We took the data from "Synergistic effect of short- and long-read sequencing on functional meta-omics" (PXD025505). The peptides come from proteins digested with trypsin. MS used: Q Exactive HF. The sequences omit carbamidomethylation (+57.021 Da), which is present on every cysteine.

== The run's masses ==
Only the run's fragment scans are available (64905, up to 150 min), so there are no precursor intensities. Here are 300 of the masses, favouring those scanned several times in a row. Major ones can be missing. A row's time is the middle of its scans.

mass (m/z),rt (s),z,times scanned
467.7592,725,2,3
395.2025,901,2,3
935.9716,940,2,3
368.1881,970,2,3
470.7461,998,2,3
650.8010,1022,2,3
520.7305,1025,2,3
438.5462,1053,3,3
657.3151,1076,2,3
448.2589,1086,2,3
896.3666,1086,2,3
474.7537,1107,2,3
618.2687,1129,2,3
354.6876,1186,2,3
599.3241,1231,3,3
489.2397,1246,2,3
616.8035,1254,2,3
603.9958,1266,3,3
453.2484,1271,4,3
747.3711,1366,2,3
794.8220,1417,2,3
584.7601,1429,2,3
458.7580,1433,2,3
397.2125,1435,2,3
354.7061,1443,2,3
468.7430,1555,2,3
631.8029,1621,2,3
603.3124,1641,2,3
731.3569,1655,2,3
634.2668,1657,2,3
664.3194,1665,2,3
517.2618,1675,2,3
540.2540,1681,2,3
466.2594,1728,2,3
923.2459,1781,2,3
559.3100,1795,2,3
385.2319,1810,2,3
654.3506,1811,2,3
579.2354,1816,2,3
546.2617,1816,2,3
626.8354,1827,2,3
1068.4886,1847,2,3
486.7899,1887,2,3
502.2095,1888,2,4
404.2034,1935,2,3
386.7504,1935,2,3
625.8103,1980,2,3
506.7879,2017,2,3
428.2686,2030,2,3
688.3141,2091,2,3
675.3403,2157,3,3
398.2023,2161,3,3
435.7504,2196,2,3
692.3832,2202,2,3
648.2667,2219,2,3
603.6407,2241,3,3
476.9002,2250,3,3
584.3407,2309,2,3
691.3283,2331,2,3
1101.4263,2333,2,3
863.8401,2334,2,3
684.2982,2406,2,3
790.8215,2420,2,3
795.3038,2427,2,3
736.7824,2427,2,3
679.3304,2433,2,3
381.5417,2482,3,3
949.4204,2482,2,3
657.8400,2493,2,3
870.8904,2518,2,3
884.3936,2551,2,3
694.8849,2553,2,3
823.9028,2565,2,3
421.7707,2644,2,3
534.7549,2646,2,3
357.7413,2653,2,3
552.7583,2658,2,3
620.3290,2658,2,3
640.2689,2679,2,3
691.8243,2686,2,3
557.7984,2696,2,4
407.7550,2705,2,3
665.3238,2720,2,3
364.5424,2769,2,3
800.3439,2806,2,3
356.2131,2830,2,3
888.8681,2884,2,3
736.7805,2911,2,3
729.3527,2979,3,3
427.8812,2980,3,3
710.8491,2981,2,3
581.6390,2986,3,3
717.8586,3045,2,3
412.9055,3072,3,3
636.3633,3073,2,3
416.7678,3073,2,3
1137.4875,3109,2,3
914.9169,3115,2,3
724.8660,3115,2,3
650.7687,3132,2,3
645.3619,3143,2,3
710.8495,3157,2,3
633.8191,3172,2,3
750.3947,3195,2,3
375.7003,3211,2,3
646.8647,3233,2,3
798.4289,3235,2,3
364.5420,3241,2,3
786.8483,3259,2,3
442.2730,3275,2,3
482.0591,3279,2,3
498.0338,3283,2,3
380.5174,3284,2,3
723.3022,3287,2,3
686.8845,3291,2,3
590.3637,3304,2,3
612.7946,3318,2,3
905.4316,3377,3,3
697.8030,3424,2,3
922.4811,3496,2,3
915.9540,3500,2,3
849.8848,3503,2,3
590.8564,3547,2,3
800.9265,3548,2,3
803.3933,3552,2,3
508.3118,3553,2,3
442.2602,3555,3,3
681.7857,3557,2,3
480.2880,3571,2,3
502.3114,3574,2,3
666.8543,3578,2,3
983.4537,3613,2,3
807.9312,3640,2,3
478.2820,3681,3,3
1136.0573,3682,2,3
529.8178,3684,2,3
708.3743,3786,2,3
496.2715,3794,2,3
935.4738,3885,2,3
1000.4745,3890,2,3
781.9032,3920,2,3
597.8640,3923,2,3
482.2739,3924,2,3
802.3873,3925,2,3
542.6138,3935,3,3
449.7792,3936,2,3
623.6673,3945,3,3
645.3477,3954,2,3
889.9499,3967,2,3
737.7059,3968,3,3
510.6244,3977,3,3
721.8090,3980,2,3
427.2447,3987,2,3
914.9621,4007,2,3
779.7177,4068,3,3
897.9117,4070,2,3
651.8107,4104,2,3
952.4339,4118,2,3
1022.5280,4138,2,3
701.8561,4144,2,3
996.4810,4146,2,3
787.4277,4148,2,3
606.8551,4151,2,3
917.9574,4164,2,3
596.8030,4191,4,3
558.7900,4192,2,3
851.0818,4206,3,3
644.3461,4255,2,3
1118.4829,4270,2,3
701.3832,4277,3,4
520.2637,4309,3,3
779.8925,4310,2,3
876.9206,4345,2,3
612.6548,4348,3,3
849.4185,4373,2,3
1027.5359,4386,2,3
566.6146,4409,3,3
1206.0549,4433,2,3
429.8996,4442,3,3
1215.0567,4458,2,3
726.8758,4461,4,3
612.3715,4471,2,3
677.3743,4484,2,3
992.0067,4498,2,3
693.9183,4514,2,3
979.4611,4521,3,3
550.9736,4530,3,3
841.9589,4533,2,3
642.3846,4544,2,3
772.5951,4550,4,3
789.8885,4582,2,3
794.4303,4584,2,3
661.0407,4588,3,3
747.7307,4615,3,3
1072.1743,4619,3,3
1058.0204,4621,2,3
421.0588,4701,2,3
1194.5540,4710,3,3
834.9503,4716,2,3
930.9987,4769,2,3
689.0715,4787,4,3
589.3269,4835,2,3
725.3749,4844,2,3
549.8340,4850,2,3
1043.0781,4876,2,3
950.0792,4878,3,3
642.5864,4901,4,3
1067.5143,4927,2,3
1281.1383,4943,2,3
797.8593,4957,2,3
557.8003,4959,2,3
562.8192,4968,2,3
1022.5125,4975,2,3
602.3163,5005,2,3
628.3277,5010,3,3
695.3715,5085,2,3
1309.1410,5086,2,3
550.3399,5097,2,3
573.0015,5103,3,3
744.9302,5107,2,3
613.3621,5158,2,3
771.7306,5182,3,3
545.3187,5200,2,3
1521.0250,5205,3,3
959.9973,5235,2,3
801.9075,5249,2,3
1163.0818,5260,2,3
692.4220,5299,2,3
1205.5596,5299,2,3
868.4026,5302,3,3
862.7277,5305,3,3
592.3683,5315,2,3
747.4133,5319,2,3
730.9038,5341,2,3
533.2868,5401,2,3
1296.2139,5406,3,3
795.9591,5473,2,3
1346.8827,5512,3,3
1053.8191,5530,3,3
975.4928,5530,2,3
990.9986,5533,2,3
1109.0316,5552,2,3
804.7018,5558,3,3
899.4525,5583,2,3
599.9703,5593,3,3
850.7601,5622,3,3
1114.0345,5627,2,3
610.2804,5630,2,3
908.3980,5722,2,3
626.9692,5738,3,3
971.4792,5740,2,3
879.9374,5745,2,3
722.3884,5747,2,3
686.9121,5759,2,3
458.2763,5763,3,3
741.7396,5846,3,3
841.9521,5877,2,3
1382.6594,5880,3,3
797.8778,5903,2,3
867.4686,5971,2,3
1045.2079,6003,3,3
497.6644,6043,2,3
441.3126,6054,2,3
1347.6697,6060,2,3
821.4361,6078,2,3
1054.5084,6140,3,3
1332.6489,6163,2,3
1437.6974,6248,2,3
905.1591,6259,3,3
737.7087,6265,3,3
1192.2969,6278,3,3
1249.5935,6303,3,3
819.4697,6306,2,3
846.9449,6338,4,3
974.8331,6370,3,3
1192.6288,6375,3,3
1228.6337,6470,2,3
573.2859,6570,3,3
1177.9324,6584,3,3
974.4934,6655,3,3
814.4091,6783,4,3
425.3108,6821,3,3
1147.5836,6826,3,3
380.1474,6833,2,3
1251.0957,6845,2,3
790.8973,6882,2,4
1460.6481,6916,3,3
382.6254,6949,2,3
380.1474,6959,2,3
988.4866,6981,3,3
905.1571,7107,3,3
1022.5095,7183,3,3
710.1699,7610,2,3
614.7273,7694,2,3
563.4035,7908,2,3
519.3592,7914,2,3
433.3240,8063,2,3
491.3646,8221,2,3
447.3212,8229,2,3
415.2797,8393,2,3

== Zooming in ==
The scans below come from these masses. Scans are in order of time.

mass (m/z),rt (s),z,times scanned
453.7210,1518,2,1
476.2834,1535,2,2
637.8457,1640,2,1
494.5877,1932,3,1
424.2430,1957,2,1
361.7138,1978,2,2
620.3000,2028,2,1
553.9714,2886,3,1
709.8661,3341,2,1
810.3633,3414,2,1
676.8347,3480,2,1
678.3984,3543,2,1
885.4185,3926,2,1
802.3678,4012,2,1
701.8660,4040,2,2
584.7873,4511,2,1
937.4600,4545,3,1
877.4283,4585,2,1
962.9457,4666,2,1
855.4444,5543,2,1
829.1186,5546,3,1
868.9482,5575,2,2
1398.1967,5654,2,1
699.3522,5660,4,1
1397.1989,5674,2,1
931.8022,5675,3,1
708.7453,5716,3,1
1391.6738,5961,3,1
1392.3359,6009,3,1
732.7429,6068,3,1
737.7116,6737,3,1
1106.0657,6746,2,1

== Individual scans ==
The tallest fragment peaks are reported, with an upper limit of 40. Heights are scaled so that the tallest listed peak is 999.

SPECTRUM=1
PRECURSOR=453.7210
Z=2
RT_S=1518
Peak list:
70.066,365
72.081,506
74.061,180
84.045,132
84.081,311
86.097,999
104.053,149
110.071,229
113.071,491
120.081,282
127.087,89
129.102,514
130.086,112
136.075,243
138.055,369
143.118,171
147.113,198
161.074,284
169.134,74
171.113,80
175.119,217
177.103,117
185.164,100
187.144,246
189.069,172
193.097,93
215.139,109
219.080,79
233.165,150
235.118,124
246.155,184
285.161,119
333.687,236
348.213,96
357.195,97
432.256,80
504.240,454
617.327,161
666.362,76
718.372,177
Possible identities:
* GMTIEEAR | secure
Fragment ions: 86.097 [immonium L/I] | 504.240 [y4] | 161.074 [a2] | 175.119 [y1] | 246.155 [y2] | 74.061 [immonium T] | 718.372 [y6] | 189.069 [b2] | 617.327 [y5] | 104.053 [immonium M] | 84.045 [immonium E-H2O]

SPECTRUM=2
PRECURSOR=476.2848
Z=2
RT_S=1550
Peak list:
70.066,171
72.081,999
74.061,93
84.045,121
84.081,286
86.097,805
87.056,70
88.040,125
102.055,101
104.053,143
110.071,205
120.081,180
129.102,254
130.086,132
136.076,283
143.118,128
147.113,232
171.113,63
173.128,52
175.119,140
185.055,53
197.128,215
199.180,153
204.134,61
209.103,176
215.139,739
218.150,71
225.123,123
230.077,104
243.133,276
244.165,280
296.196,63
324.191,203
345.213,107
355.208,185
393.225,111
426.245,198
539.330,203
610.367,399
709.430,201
Possible identities:
* ELVALAHAK | secure
Fragment ions: 72.081 [immonium V] | 86.097 [immonium L/I] | 215.139 [a2] | 610.367 [y6] | 84.081 [immonium K-NH3] | 243.133 [b2] | 129.102 [y1-H2O] | 147.113 [y1] | 110.071 [immonium H] | 539.330 [y5] | 324.191 [b3-H2O] | 709.430 [y7] | 426.245 [y4] | 355.208 [y3] | 209.103 [internal-AH] | 130.086 [y1-NH3] | 143.118 [internal-VA-CO] | 225.123 [b2-H2O] | 84.045 [immonium E-H2O] | 393.225 [internal-ALAH] | 102.055 [a1] | 218.150 [y2] | 171.113 [internal-VA]

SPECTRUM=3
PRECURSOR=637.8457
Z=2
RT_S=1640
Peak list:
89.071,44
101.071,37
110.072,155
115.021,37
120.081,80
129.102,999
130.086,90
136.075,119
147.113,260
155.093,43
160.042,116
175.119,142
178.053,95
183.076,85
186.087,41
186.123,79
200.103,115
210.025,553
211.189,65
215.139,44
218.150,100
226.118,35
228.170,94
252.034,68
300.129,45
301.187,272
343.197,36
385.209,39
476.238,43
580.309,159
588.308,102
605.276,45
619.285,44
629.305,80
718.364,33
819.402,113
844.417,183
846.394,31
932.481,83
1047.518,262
Possible identities:
* VKDLTLEEEAK | secure
Fragment ions: 129.102 [y1-H2O] | 1047.518 [y9] | 147.113 [y1] | 819.402 [y7] | 588.308 [y10++] | 218.150 [y2] | 228.170 [b2] | 130.086 [y1-NH3] | 932.481 [y8] | 605.276 [y5] | 476.238 [y4] | 343.197 [b3] | 718.364 [y6]

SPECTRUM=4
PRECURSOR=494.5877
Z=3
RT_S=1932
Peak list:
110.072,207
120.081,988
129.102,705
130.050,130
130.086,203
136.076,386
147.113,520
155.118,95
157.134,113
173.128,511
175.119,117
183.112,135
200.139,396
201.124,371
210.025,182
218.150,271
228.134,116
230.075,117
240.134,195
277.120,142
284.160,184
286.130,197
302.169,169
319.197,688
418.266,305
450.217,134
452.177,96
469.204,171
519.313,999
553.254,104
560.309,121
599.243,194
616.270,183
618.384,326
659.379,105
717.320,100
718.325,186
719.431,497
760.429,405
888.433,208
Possible identities:
* EKDNFETVTVTAK | secure
Fragment ions: 519.313 [y5] | 120.081 [immonium F] | 129.102 [y1-H2O] | 319.197 [y3] | 147.113 [y1] | 719.431 [y7] | 200.139 [y2-H2O] | 201.124 [y2-NH3] | 618.384 [y6] | 418.266 [y4] | 218.150 [y2] | 130.086 [y1-NH3] | 240.134 [b2-H2O] | 616.270 [b5-H2O] | 469.204 [b4-H2O] | 302.169 [y3-NH3] | 277.120 [internal-FE] | 230.075 [internal-DN]

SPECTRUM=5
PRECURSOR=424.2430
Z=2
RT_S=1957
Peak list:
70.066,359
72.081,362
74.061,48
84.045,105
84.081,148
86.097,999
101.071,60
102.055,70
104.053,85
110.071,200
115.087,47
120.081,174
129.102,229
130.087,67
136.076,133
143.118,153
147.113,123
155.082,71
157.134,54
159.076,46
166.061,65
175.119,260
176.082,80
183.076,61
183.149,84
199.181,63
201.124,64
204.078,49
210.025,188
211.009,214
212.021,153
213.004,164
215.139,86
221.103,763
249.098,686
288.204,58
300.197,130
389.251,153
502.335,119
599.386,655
Possible identities:
* (pyro)-QHPLTLR | secure
Fragment ions: 86.097 [immonium L/I] | 221.103 [a2] | 249.098 [b2] | 599.386 [y5] | 70.066 [immonium P] | 175.119 [y1] | 110.071 [immonium H] | 389.251 [y3] | 300.197 [y5++] | 502.335 [y4] | 84.045 [a1] | 215.139 [internal-LT] | 101.071 [immonium Q] | 288.204 [y2] | 74.061 [immonium T]

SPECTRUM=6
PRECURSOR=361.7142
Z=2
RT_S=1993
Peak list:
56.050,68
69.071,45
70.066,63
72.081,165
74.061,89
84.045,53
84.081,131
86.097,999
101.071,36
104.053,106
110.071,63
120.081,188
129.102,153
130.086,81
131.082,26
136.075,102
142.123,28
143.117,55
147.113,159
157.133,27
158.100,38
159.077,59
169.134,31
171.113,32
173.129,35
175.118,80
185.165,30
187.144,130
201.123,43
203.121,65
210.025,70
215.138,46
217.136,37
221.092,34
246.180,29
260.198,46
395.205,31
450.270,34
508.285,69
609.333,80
Possible identities: not identified

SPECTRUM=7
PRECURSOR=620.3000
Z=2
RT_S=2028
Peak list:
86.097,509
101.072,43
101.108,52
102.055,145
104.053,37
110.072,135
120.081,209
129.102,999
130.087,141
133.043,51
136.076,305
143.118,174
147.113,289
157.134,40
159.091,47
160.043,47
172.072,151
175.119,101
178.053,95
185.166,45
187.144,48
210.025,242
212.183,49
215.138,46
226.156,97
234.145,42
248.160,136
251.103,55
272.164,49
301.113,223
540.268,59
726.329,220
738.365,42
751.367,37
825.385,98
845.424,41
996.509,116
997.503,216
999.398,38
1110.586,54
Possible identities:
* NGELVGEYETK as its M+1 isotope | secure
Fragment ions: 129.102 [y1-H2O] | 86.097 [immonium L/I] | 136.076 [immonium Y] | 147.113 [y1] | 301.113 [b3] | 726.329 [y6] | 172.072 [b2] | 102.055 [immonium E] | 130.087 [y1-NH3] | 248.160 [y2] | 825.385 [y7] | 540.268 [y4] | 101.108 [immonium K]

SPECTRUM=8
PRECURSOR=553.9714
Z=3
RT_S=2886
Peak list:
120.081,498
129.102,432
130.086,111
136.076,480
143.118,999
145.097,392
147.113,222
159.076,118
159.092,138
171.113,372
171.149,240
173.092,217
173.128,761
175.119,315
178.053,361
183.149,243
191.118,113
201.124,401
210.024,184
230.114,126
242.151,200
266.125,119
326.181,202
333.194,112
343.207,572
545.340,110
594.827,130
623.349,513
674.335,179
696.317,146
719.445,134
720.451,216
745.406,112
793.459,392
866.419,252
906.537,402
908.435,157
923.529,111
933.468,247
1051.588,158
Possible identities:
* GIAMVHQELQPIPAR | secure
Fragment ions: 143.118 [a2] | 343.207 [y3] | 171.113 [b2] | 175.119 [y1] | 866.419 [b8] | 326.181 [y3-NH3] | 242.151 [b3] | 1051.588 [y9] | 594.827 [y10++] | 745.406 [y13++] | 923.529 [y8]

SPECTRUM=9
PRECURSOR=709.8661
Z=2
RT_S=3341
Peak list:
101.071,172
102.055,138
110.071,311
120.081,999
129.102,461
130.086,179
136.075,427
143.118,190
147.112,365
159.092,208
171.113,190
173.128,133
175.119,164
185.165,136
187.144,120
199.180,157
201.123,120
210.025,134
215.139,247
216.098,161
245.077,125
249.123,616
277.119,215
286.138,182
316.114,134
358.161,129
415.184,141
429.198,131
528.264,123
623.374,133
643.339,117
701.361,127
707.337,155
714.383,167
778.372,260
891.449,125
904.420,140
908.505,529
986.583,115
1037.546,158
Possible identities:
* VADELIAAAGVDM(ox)K | secure
Fragment ions: 129.102 [y1-H2O] | 147.112 [y1] | 778.372 [y8] | 277.119 [y2-NH3] | 171.113 [b2] | 143.118 [a2] | 286.138 [b3] | 130.086 [y1-NH3] | 707.337 [y7] | 415.184 [b4] | 102.055 [immonium E] | 316.114 [internal-ADE] | 429.198 [internal-ADEL] | 358.161 [internal-DEL] | 891.449 [y9] | 528.264 [b5] | 643.339 [y7-CH4SO]

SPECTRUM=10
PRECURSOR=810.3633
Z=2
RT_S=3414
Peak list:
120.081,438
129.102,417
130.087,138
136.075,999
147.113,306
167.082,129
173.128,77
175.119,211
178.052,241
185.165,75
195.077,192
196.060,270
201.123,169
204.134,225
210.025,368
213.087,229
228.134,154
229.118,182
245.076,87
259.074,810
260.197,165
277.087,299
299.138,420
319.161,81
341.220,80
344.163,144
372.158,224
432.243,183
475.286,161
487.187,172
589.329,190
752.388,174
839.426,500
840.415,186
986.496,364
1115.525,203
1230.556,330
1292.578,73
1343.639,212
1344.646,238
Possible identities:
* EM(ox)LDEFSYNSQLK | secure
Fragment ions: 136.075 [immonium Y] | 259.074 [b2-H2O] | 839.426 [y7] | 120.081 [immonium F] | 129.102 [y1-H2O] | 986.496 [y8] | 1230.556 [y10] | 147.113 [y1] | 277.087 [b2] | 1344.646 [y11 isotope] | 213.087 [b2-CH4SO] | 372.158 [b3-H2O] | 1343.639 [y11] | 1115.525 [y9] | 589.329 [y5] | 229.118 [internal-LD] | 752.388 [y6] | 487.187 [b4-H2O] | 201.123 [internal-LD-CO] | 260.197 [y2] | 475.286 [y4] | 130.087 [y1-NH3] | 245.076 [internal-DE]

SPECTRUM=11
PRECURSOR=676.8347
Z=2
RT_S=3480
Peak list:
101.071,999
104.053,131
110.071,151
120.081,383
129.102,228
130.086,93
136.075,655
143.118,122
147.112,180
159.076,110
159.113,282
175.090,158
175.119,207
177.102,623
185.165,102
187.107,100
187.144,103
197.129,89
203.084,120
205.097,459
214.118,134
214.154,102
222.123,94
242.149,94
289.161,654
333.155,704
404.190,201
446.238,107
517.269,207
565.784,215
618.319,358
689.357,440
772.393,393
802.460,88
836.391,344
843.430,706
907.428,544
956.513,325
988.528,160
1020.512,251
Possible identities:
* GFQLAM(ox)ATLDGGR | secure
Fragment ions: 101.071 [immonium Q] | 843.430 [y9-CH4SO] | 333.155 [b3] | 289.161 [y3] | 177.102 [a2] | 907.428 [y9] | 205.097 [b2] | 689.357 [y7] | 772.393 [y8-CH4SO] | 120.081 [immonium F] | 618.319 [y6] | 836.391 [b8] | 956.513 [y10-CH4SO] | 1020.512 [y10] | 565.784 [y11-H2O++] | 175.119 [y1] | 404.190 [y4] | 104.053 [immonium M] | 446.238 [b4] | 214.154 [internal-QL-CO] | 242.149 [internal-QL]

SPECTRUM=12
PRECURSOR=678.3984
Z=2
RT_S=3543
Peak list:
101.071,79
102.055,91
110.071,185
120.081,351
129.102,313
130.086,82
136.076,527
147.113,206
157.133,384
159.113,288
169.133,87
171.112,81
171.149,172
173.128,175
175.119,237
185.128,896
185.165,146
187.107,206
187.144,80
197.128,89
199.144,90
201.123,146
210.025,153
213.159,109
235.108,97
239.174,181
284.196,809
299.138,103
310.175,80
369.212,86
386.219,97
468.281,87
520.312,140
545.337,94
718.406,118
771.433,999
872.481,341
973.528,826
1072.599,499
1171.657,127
Possible identities:
* ALVVTTPEVSAIR | uncertain
* AIVVTTPEVSAIR | uncertain
Fragment ions (top candidate): 771.433 [y7] | 185.128 [b2] | 973.528 [y9] | 284.196 [b3] | 1072.599 [y10] | 157.133 [a2] | 872.481 [y8] | 159.113 [internal-VS-CO] | 175.119 [y1] | 187.107 [internal-VS] | 173.128 [internal-VT-CO] | 171.149 [internal-VV-CO] | 201.123 [internal-VT] | 185.165 [internal-LV-CO] | 1171.657 [y11] | 213.159 [internal-LV] | 386.219 [y7++] | 545.337 [y5] | 102.055 [immonium E] | 199.144 [internal-VV]

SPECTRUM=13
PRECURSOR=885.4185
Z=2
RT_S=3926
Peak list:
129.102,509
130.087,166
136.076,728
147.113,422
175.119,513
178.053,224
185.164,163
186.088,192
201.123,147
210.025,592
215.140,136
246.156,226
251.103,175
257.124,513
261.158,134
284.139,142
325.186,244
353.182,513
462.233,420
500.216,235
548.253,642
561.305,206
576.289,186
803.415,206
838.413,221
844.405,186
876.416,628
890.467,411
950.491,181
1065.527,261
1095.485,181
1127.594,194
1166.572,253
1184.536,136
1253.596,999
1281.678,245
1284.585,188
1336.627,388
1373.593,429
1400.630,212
Possible identities:
* QGALM(ox)STDFELVSEAR | probable
Fragment ions: 1253.596 [y11] | 876.416 [p-H2O++] | 257.124 [b3] | 353.182 [b4-NH3] | 175.119 [y1] | 462.233 [y4] | 1065.527 [y9] | 1166.572 [y10] | 500.216 [b5-NH3] | 246.156 [y2] | 1400.630 [y12] | 803.415 [y7] | 561.305 [y5] | 186.088 [b2] | 950.491 [y8]

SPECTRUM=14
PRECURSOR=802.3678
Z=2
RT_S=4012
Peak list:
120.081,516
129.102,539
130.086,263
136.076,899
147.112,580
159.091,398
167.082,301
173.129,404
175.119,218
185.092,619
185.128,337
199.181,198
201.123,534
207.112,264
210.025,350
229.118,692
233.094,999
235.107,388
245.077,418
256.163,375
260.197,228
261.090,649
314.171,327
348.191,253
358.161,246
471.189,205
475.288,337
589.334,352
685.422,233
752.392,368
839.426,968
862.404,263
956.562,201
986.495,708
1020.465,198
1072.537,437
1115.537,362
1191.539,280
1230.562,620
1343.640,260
Compared with scan 10, the neutral mass is about 15.99 Da lighter. The peaks in common include scan 10's y4, y5, y6, y7, y8, y9, y10 and y11. Shifted by that mass: scan 10's b2 to 261.090.
Possible identities:
* EMLDEFSYNSQLK | secure
Fragment ions: 233.094 [a2] | 839.426 [y7] | 136.076 [immonium Y] | 986.495 [y8] | 229.118 [internal-LD] | 261.090 [b2] | 1230.562 [y10] | 147.112 [y1] | 129.102 [y1-H2O] | 201.123 [internal-LD-CO] | 120.081 [immonium F] | 245.077 [internal-DE] | 235.107 [internal-FS] | 752.392 [y6] | 1115.537 [y9] | 589.334 [y5] | 475.288 [y4] | 207.112 [internal-FS-CO] | 130.086 [y1-NH3] | 1343.640 [y11] | 358.161 [internal-LDE] | 260.197 [y2] | 471.189 [b4-H2O]

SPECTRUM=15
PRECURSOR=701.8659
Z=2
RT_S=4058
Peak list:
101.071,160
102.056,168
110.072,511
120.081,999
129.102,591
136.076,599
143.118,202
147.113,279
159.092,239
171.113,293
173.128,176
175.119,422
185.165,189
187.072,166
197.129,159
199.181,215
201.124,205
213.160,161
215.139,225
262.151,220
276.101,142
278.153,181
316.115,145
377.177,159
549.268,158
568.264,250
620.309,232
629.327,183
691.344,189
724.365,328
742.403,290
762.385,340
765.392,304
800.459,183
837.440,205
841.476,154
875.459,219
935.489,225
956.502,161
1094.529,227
Against scan 9, this peptide measures about 16.00 Da lighter. The peaks in common include scan 9's b2 and y1. Shifted by that mass: scan 9's y7 to 691.344, y8 to 762.385, y9 to 875.459.
Possible identities:
* VADELIAAAGVDMK | secure
Fragment ions: 129.102 [y1-H2O] | 762.385 [y8] | 171.113 [b2] | 147.113 [y1] | 620.309 [y6] | 875.459 [y9] | 143.118 [a2] | 691.344 [y7] | 278.153 [y2] | 102.056 [immonium E] | 549.268 [y5] | 316.115 [internal-ADE]

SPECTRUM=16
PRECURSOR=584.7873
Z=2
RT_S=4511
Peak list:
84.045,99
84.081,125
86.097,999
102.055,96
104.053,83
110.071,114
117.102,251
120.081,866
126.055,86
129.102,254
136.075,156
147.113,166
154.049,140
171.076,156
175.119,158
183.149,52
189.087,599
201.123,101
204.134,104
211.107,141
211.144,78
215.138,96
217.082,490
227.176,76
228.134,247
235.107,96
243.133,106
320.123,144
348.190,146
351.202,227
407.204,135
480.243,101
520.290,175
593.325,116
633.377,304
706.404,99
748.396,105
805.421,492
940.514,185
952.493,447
Possible identities:
* SEFGDLLTMR | secure
Fragment ions: 86.097 [immonium L/I] | 120.081 [immonium F] | 189.087 [a2] | 805.421 [y7] | 217.082 [b2] | 952.493 [y8] | 633.377 [y5] | 520.290 [y4] | 175.119 [y1] | 320.123 [internal-FGD] | 407.204 [y3] | 748.396 [y6] | 84.045 [immonium E-H2O] | 215.138 [internal-LT] | 102.055 [immonium E] | 104.053 [immonium M] | 227.176 [internal-LL]

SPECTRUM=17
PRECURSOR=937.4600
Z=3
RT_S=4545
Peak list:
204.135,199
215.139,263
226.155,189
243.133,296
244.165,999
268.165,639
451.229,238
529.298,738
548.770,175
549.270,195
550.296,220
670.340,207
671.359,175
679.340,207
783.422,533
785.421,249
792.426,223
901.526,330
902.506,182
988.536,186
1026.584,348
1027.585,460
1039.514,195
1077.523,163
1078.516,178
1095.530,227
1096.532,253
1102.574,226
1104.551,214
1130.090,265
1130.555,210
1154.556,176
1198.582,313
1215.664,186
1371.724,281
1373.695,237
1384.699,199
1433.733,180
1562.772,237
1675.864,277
Possible identities:
* ATIESTEDTSVIEAM(ox)LNSPFKPVEGK as its M+1 isotope | probable
Fragment ions: 529.298 [y5] | 268.165 [b3-H2O] | 901.526 [y8] | 1675.864 [y15] | 1562.772 [y14] | 1095.530 [y20-NH3++] | 1102.574 [y10] | 204.135 [y2] | 1039.514 [y19++] | 988.536 [y9] | 1215.664 [y11] | 1433.733 [y13] | 1154.556 [y21++]

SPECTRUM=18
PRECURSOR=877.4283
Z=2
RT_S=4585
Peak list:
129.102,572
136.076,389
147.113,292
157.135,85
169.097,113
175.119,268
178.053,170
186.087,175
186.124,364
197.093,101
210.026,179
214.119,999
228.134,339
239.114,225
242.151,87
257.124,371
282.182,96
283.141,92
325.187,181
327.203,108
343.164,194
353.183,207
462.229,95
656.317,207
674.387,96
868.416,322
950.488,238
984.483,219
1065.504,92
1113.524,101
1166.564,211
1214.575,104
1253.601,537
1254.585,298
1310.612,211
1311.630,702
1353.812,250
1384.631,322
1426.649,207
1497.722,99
Relative to scan 13, this peptide measures about 15.98 Da lighter. Recurring here: that scan's b2, b3, y1, y4, y8, y9, y10 and y11. Shifted by that mass: scan 13's y12 to 1384.631.
Possible identities:
* QGALMSTDFELVSEAR | secure
Fragment ions: 1253.601 [y11] | 257.124 [b3] | 1384.631 [y12] | 868.416 [p-H2O++] | 175.119 [y1] | 950.488 [y8] | 239.114 [b3-H2O] | 1166.564 [y10] | 353.183 [b4-NH3] | 186.087 [b2] | 1497.722 [y13] | 674.387 [y6] | 462.229 [y4] | 1065.504 [y9] | 242.151 [internal-GAL]

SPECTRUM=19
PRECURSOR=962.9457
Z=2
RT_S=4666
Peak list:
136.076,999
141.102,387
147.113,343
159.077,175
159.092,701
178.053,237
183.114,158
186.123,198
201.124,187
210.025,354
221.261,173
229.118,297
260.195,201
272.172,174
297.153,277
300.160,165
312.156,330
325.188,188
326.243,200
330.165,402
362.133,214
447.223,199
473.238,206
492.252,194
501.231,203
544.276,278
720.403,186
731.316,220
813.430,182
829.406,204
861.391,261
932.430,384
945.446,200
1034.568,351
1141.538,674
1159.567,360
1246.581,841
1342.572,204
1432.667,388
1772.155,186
Possible identities:
* IDTYWSNISTAEAYYK | probable
Fragment ions: 136.076 [immonium Y] | 1246.581 [y11] | 159.092 [immonium W] | 1141.538 [y10-H2O] | 330.165 [b3] | 1432.667 [y12] | 932.430 [y8] | 1159.567 [y10] | 147.113 [y1] | 312.156 [b3-H2O] | 229.118 [b2] | 544.276 [y4] | 473.238 [y3] | 201.124 [a2]

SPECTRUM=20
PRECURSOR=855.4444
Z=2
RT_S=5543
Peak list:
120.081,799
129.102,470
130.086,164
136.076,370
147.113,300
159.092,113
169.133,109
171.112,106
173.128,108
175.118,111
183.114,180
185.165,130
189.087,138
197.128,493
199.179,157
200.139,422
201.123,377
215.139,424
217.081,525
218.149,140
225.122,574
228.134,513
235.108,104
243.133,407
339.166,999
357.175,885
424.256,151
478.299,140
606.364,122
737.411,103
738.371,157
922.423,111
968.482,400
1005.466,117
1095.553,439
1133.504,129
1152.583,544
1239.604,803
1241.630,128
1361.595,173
Possible identities:
* ELNISGPFNMQFLAK as its M+1 isotope | secure
Fragment ions: 339.166 [b3-H2O] | 357.175 [b3] | 1239.604 [y11] | 120.081 [immonium F] | 225.122 [b2-H2O] | 1152.583 [y10] | 228.134 [internal-LN] | 129.102 [y1-H2O] | 1095.553 [y9] | 215.139 [a2] | 200.139 [y2-H2O] | 243.133 [b2] | 201.123 [y2-NH3] | 147.113 [y1] | 1361.595 [b12-NH3] | 130.086 [y1-NH3] | 218.149 [y2] | 478.299 [y4] | 606.364 [y5] | 737.411 [y6]

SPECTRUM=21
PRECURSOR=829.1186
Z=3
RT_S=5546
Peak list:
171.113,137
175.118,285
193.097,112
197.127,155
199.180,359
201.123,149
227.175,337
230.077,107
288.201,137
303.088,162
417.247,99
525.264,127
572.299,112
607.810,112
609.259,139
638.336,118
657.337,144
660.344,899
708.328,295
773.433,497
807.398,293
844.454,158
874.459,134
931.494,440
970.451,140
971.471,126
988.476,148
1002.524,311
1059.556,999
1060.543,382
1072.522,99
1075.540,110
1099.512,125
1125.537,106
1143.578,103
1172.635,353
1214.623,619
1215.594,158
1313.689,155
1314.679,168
Possible identities:
* LLASELKDSDAAVLGASALGWELR | secure
Fragment ions: 1059.556 [y10] | 660.344 [y5] | 1214.623 [b12] | 773.433 [y6] | 931.494 [y8] | 199.180 [a2] | 1172.635 [y11] | 227.175 [b2] | 1002.524 [y9] | 175.118 [y1] | 844.454 [y7] | 1313.689 [b13] | 288.201 [y2] | 171.113 [internal-AV] | 607.810 [b12++] | 572.299 [b11++] | 1143.578 [b11] | 417.247 [y3]

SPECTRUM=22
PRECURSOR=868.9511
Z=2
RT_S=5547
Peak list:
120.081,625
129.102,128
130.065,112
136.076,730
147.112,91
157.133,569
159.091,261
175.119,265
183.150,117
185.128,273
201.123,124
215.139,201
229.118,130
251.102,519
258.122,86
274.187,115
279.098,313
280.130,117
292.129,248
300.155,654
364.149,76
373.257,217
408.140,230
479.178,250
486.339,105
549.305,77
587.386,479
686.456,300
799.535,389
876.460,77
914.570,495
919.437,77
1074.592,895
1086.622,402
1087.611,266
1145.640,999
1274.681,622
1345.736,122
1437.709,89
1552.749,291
Possible identities:
* AIDYEACDLVTLVVR | secure
Fragment ions: 1145.640 [y10] | 1074.592 [y9] | 136.076 [immonium Y] | 300.155 [b3] | 1274.681 [y11] | 157.133 [a2] | 251.102 [internal-DY-CO] | 914.570 [y8] | 587.386 [y5] | 799.535 [y7] | 279.098 [internal-DY] | 686.456 [y6] | 1552.749 [y13] | 185.128 [b2] | 175.119 [y1] | 479.178 [internal-DYEA] | 408.140 [internal-DYE] | 373.257 [y3] | 215.139 [internal-TL] | 229.118 [internal-ID] | 201.123 [internal-VT] | 274.187 [y2] | 486.339 [y4] | 364.149 [internal-YEA]

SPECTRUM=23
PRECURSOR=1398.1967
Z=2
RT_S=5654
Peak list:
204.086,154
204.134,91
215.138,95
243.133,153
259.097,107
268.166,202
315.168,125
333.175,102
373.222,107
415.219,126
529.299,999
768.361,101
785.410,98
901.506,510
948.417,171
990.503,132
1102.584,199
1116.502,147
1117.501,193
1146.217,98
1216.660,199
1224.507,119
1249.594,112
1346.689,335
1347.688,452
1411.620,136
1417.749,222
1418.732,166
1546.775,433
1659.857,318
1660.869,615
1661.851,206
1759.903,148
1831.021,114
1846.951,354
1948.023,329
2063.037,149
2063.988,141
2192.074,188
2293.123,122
Possible identities:
* ATIESTEDTSVIEAMLN(deam)SPFKPVEGK as its M+1 isotope | favoured
* ATIESTEDTSVIEAMLNSPFKPVEGK as its M+2 isotope | outside chance
Fragment ions (top candidate): 529.299 [y5] | 1660.869 [y15] | 901.506 [y8] | 1347.688 [y12] | 1846.951 [y17] | 1948.023 [y18] | 268.166 [b3-H2O] | 1216.660 [y11] | 1117.501 [b11-H2O isotope] | 2192.074 [y20] | 948.417 [b9] | 1418.732 [y13] | 243.133 [internal-IE] | 2063.037 [y19] | 1759.903 [y16] | 1116.502 [b11-H2O] | 415.219 [b4] | 315.168 [y3-H2O] | 2293.123 [y21] | 373.222 [internal-PFK] | 333.175 [y3] | 215.138 [internal-TI] | 204.134 [y2]

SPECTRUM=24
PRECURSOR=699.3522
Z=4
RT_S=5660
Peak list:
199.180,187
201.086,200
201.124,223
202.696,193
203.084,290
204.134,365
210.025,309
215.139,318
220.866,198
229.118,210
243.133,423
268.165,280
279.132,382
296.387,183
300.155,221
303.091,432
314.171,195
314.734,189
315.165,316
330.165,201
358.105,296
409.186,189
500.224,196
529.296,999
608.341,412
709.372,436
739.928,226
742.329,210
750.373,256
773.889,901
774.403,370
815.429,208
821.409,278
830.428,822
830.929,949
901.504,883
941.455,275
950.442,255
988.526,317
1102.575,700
Possible identities:
* ATIESTEDTSVIEAMLNSPFKPVEGK as its M+1 isotope | probable
Fragment ions: 529.296 [y5] | 830.929 [y15++ isotope] | 773.889 [y14++] | 901.504 [y8] | 830.428 [y15++] | 1102.575 [y10] | 709.372 [y13++] | 243.133 [internal-IE] | 608.341 [y11++] | 204.134 [y2] | 988.526 [y9] | 315.165 [y3-H2O] | 203.084 [internal-AM] | 268.165 [b3-H2O] | 229.118 [internal-VE] | 330.165 [internal-IES] | 201.086 [internal-EA]

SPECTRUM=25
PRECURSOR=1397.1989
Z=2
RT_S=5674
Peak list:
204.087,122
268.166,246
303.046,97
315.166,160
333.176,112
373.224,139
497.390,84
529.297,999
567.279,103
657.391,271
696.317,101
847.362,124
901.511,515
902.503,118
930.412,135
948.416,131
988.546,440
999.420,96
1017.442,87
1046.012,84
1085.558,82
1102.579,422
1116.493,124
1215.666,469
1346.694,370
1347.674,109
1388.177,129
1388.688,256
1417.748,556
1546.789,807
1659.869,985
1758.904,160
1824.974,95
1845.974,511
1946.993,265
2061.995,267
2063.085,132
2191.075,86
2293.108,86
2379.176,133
Possible identities:
* ATIESTEDTSVIEAMLNSPFKPVEGK | secure
Fragment ions: 529.297 [y5] | 1659.869 [y15] | 1546.789 [y14] | 1417.748 [y13] | 901.511 [y8] | 1845.974 [y17] | 1215.666 [y11] | 988.546 [y9] | 1102.579 [y10] | 1346.694 [y12] | 657.391 [y6] | 1946.993 [y18] | 1388.688 [p-NH3++] | 268.166 [b3-H2O] | 315.166 [y3-H2O] | 373.224 [internal-PFK] | 930.412 [b9-H2O] | 2379.176 [y22] | 948.416 [b9] | 1388.177 [p-H2O++] | 847.362 [b8] | 1116.493 [b11-H2O] | 333.176 [y3] | 1017.442 [b10-H2O] | 2191.075 [y20] | 1085.558 [y10-NH3]

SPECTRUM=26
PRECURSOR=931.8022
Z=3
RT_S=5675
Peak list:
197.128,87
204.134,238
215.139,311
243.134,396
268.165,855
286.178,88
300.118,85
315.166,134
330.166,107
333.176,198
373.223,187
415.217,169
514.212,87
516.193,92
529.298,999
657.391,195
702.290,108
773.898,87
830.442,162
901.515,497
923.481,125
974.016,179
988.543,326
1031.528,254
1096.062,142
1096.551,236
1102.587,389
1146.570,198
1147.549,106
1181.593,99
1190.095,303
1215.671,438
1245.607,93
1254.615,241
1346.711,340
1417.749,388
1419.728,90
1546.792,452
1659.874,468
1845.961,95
Same neutral mass as scan 25, at another charge and at about the same time. Recurring here: scan 25's y9, y10, y11, y12, y13, y14, y15 and y17.
Possible identities:
* ATIESTEDTSVIEAMLNSPFKPVEGK | secure
Fragment ions: 529.298 [y5] | 268.165 [b3-H2O] | 901.515 [y8] | 1659.874 [y15] | 1546.792 [y14] | 1215.671 [y11] | 243.134 [internal-IE] | 1102.587 [y10] | 1417.749 [y13] | 1346.711 [y12] | 988.543 [y9] | 215.139 [internal-TI] | 1190.095 [y22++] | 1031.528 [y19++] | 1254.615 [y23++] | 204.134 [y2] | 1146.570 [y21++] | 333.176 [y3] | 657.391 [y6] | 373.223 [internal-PFK] | 974.016 [y18++] | 415.217 [b4] | 830.442 [y15++] | 315.166 [y3-H2O] | 330.166 [internal-IES] | 1845.961 [y17] | 1245.607 [y23-H2O++] | 286.178 [b3] | 773.898 [y14++] | 197.128 [internal-PV]

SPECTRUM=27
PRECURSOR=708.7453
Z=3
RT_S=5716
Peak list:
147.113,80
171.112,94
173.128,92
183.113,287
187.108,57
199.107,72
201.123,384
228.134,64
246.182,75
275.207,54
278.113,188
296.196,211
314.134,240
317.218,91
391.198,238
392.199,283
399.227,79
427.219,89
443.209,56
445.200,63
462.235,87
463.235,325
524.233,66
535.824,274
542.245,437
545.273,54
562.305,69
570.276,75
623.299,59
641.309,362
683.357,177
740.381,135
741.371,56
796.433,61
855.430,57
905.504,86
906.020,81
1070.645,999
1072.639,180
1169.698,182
Possible identities:
* VTIPTDLDVVPETLEILKK as its M+1 isotope | probable
Fragment ions: 1070.645 [y9] | 542.245 [internal-PTDLD] | 201.123 [b2] | 641.309 [internal-PTDLDV] | 183.113 [b2-H2O] | 535.824 [y9++] | 314.134 [internal-PTD] | 296.196 [b3-H2O] | 1169.698 [y10] | 683.357 [internal-PETLEI] | 171.112 [internal-PT-CO] | 173.128 [a2] | 427.219 [internal-IPTD] | 905.504 [y16++] | 147.113 [y1] | 570.276 [internal-PETLE] | 199.107 [internal-PT] | 855.430 [b8] | 443.209 [internal-DLDV] | 275.207 [y2]

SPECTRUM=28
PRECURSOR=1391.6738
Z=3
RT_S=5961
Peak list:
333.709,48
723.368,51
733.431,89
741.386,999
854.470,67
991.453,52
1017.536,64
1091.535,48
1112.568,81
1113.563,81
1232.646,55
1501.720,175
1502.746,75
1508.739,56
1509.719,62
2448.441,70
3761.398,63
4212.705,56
Possible identities:
* HGVAGVLVYTDPADINDGLSSPDETFPNSWYLPPSGVER as its M+1 isotope | uncertain
Fragment ions: 741.386 [y7] | 733.431 [b8] | 1113.563 [b11 isotope] | 1112.568 [b11] | 854.470 [y8] | 1017.536 [y9] | 723.368 [y7-H2O]

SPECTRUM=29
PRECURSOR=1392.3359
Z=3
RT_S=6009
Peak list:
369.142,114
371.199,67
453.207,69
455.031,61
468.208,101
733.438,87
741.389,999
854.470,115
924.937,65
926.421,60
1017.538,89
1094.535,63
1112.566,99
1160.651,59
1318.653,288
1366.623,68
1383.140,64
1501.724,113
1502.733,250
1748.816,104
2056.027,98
Possible identities:
* HGVAGVLVYTDPADINDGLSSPDETFPN(deam)SWYLPPSGVER as its M+2 isotope | uncertain
* HGVAGVLVYTDPADINDGLSSPDETFPNSWYLPPSGVER as its M+3 isotope | outside chance
Fragment ions (top candidate): 741.389 [y7] | 1502.733 [y13] | 854.470 [y8] | 1112.566 [b11] | 1017.538 [y9] | 733.438 [b8] | 371.199 [y7++]

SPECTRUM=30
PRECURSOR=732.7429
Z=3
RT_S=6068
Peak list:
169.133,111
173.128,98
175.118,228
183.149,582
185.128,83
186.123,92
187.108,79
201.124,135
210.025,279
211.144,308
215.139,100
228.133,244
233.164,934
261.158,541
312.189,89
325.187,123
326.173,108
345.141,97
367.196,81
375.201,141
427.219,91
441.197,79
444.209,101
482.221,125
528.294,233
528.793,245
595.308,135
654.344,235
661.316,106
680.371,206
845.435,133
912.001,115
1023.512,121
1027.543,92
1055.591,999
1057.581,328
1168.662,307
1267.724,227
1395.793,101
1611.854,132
Possible identities:
* FLNPITDGAVLPILHLN(deam)GYK | secure
Fragment ions: 1055.591 [y9] | 233.164 [a2] | 183.149 [internal-PI-CO] | 261.158 [b2] | 211.144 [internal-PI] | 1168.662 [y10] | 528.793 [y9++ isotope] | 228.133 [internal-LN] | 528.294 [y9++] | 1267.724 [y11] | 375.201 [b3] | 595.308 [y5] | 845.435 [y7] | 1611.854 [y15] | 482.221 [y4] | 325.187 [internal-LNP] | 1395.793 [y13] | 215.139 [internal-IT] | 345.141 [internal-TDGA] | 427.219 [internal-PITD] | 312.189 [internal-PIT] | 367.196 [y3]

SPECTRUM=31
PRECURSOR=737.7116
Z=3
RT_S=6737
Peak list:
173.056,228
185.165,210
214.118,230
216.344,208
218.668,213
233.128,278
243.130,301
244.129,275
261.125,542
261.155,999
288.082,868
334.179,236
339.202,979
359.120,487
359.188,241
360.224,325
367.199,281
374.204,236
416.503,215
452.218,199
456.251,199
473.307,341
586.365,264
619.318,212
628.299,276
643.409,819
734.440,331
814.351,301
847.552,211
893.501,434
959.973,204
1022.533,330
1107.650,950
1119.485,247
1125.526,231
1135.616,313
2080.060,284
Possible identities:
* DGDAVDGIAYVIESYGLIVNK | secure
Fragment ions: 261.155 [y2] | 288.082 [b3] | 643.409 [y6] | 359.120 [b4] | 893.501 [y8] | 473.307 [y4] | 1022.533 [y9] | 360.224 [y3] | 1135.616 [y10] | 814.351 [b9] | 244.129 [y2-NH3] | 214.118 [internal-VN] | 173.056 [b2]

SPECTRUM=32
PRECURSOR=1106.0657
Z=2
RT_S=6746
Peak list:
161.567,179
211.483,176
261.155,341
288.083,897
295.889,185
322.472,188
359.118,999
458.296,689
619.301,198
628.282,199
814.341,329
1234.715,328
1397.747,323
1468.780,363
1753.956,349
Same neutral mass as scan 31, in a different charge state and at about the same time. Shared peaks include scan 31's b3, b4 and y2.
Possible identities:
* DGDAVDGIAYVIESYGLIVNK | probable
Fragment ions: 359.118 [b4] | 288.083 [b3] | 1468.780 [y13] | 1753.956 [y16] | 261.155 [y2] | 1234.715 [y11] | 1397.747 [y12]

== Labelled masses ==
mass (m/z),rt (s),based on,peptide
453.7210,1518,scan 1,GMTIEEAR
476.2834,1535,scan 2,ELVALAHAK
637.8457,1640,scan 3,VKDLTLEEEAK
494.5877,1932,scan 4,EKDNFETVTVTAK
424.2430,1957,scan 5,(pyro)-QHPLTLR
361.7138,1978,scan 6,unknown
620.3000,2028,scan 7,NGELVGEYETK as its M+1 isotope
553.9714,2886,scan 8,GIAMVHQELQPIPAR
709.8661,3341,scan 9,VADELIAAAGVDM(ox)K
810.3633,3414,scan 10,EM(ox)LDEFSYNSQLK
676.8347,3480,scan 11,GFQLAM(ox)ATLDGGR
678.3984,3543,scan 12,ALVVTTPEVSAIR (I or L uncertain)
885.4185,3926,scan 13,QGALM(ox)STDFELVSEAR
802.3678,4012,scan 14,EMLDEFSYNSQLK
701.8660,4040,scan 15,VADELIAAAGVDMK
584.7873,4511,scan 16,SEFGDLLTMR
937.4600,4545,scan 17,ATIESTEDTSVIEAM(ox)LNSPFKPVEGK as its M+1 isotope
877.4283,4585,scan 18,QGALMSTDFELVSEAR
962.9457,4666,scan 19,IDTYWSNISTAEAYYK
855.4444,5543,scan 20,ELNISGPFNMQFLAK as its M+1 isotope
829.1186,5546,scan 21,LLASELKDSDAAVLGASALGWELR
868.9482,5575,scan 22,AIDYEACDLVTLVVR
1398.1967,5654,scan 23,ATIESTEDTSVIEAMLN(deam)SPFKPVEGK as its M+1 isotope (uncertain)
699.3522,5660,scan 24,ATIESTEDTSVIEAMLNSPFKPVEGK as its M+1 isotope
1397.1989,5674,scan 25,ATIESTEDTSVIEAMLNSPFKPVEGK
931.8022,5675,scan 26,ATIESTEDTSVIEAMLNSPFKPVEGK
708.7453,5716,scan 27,VTIPTDLDVVPETLEILKK as its M+1 isotope
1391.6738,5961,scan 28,HGVAGVLVYTDPADINDGLSSPDETFPNSWYLPPSGVER as its M+1 isotope (uncertain)
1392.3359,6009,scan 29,HGVAGVLVYTDPADINDGLSSPDETFPN(deam)SWYLPPSGVER as its M+2 isotope (uncertain)
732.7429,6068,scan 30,FLNPITDGAVLPILHLN(deam)GYK
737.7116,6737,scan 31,DGDAVDGIAYVIESYGLIVNK
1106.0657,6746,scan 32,DGDAVDGIAYVIESYGLIVNK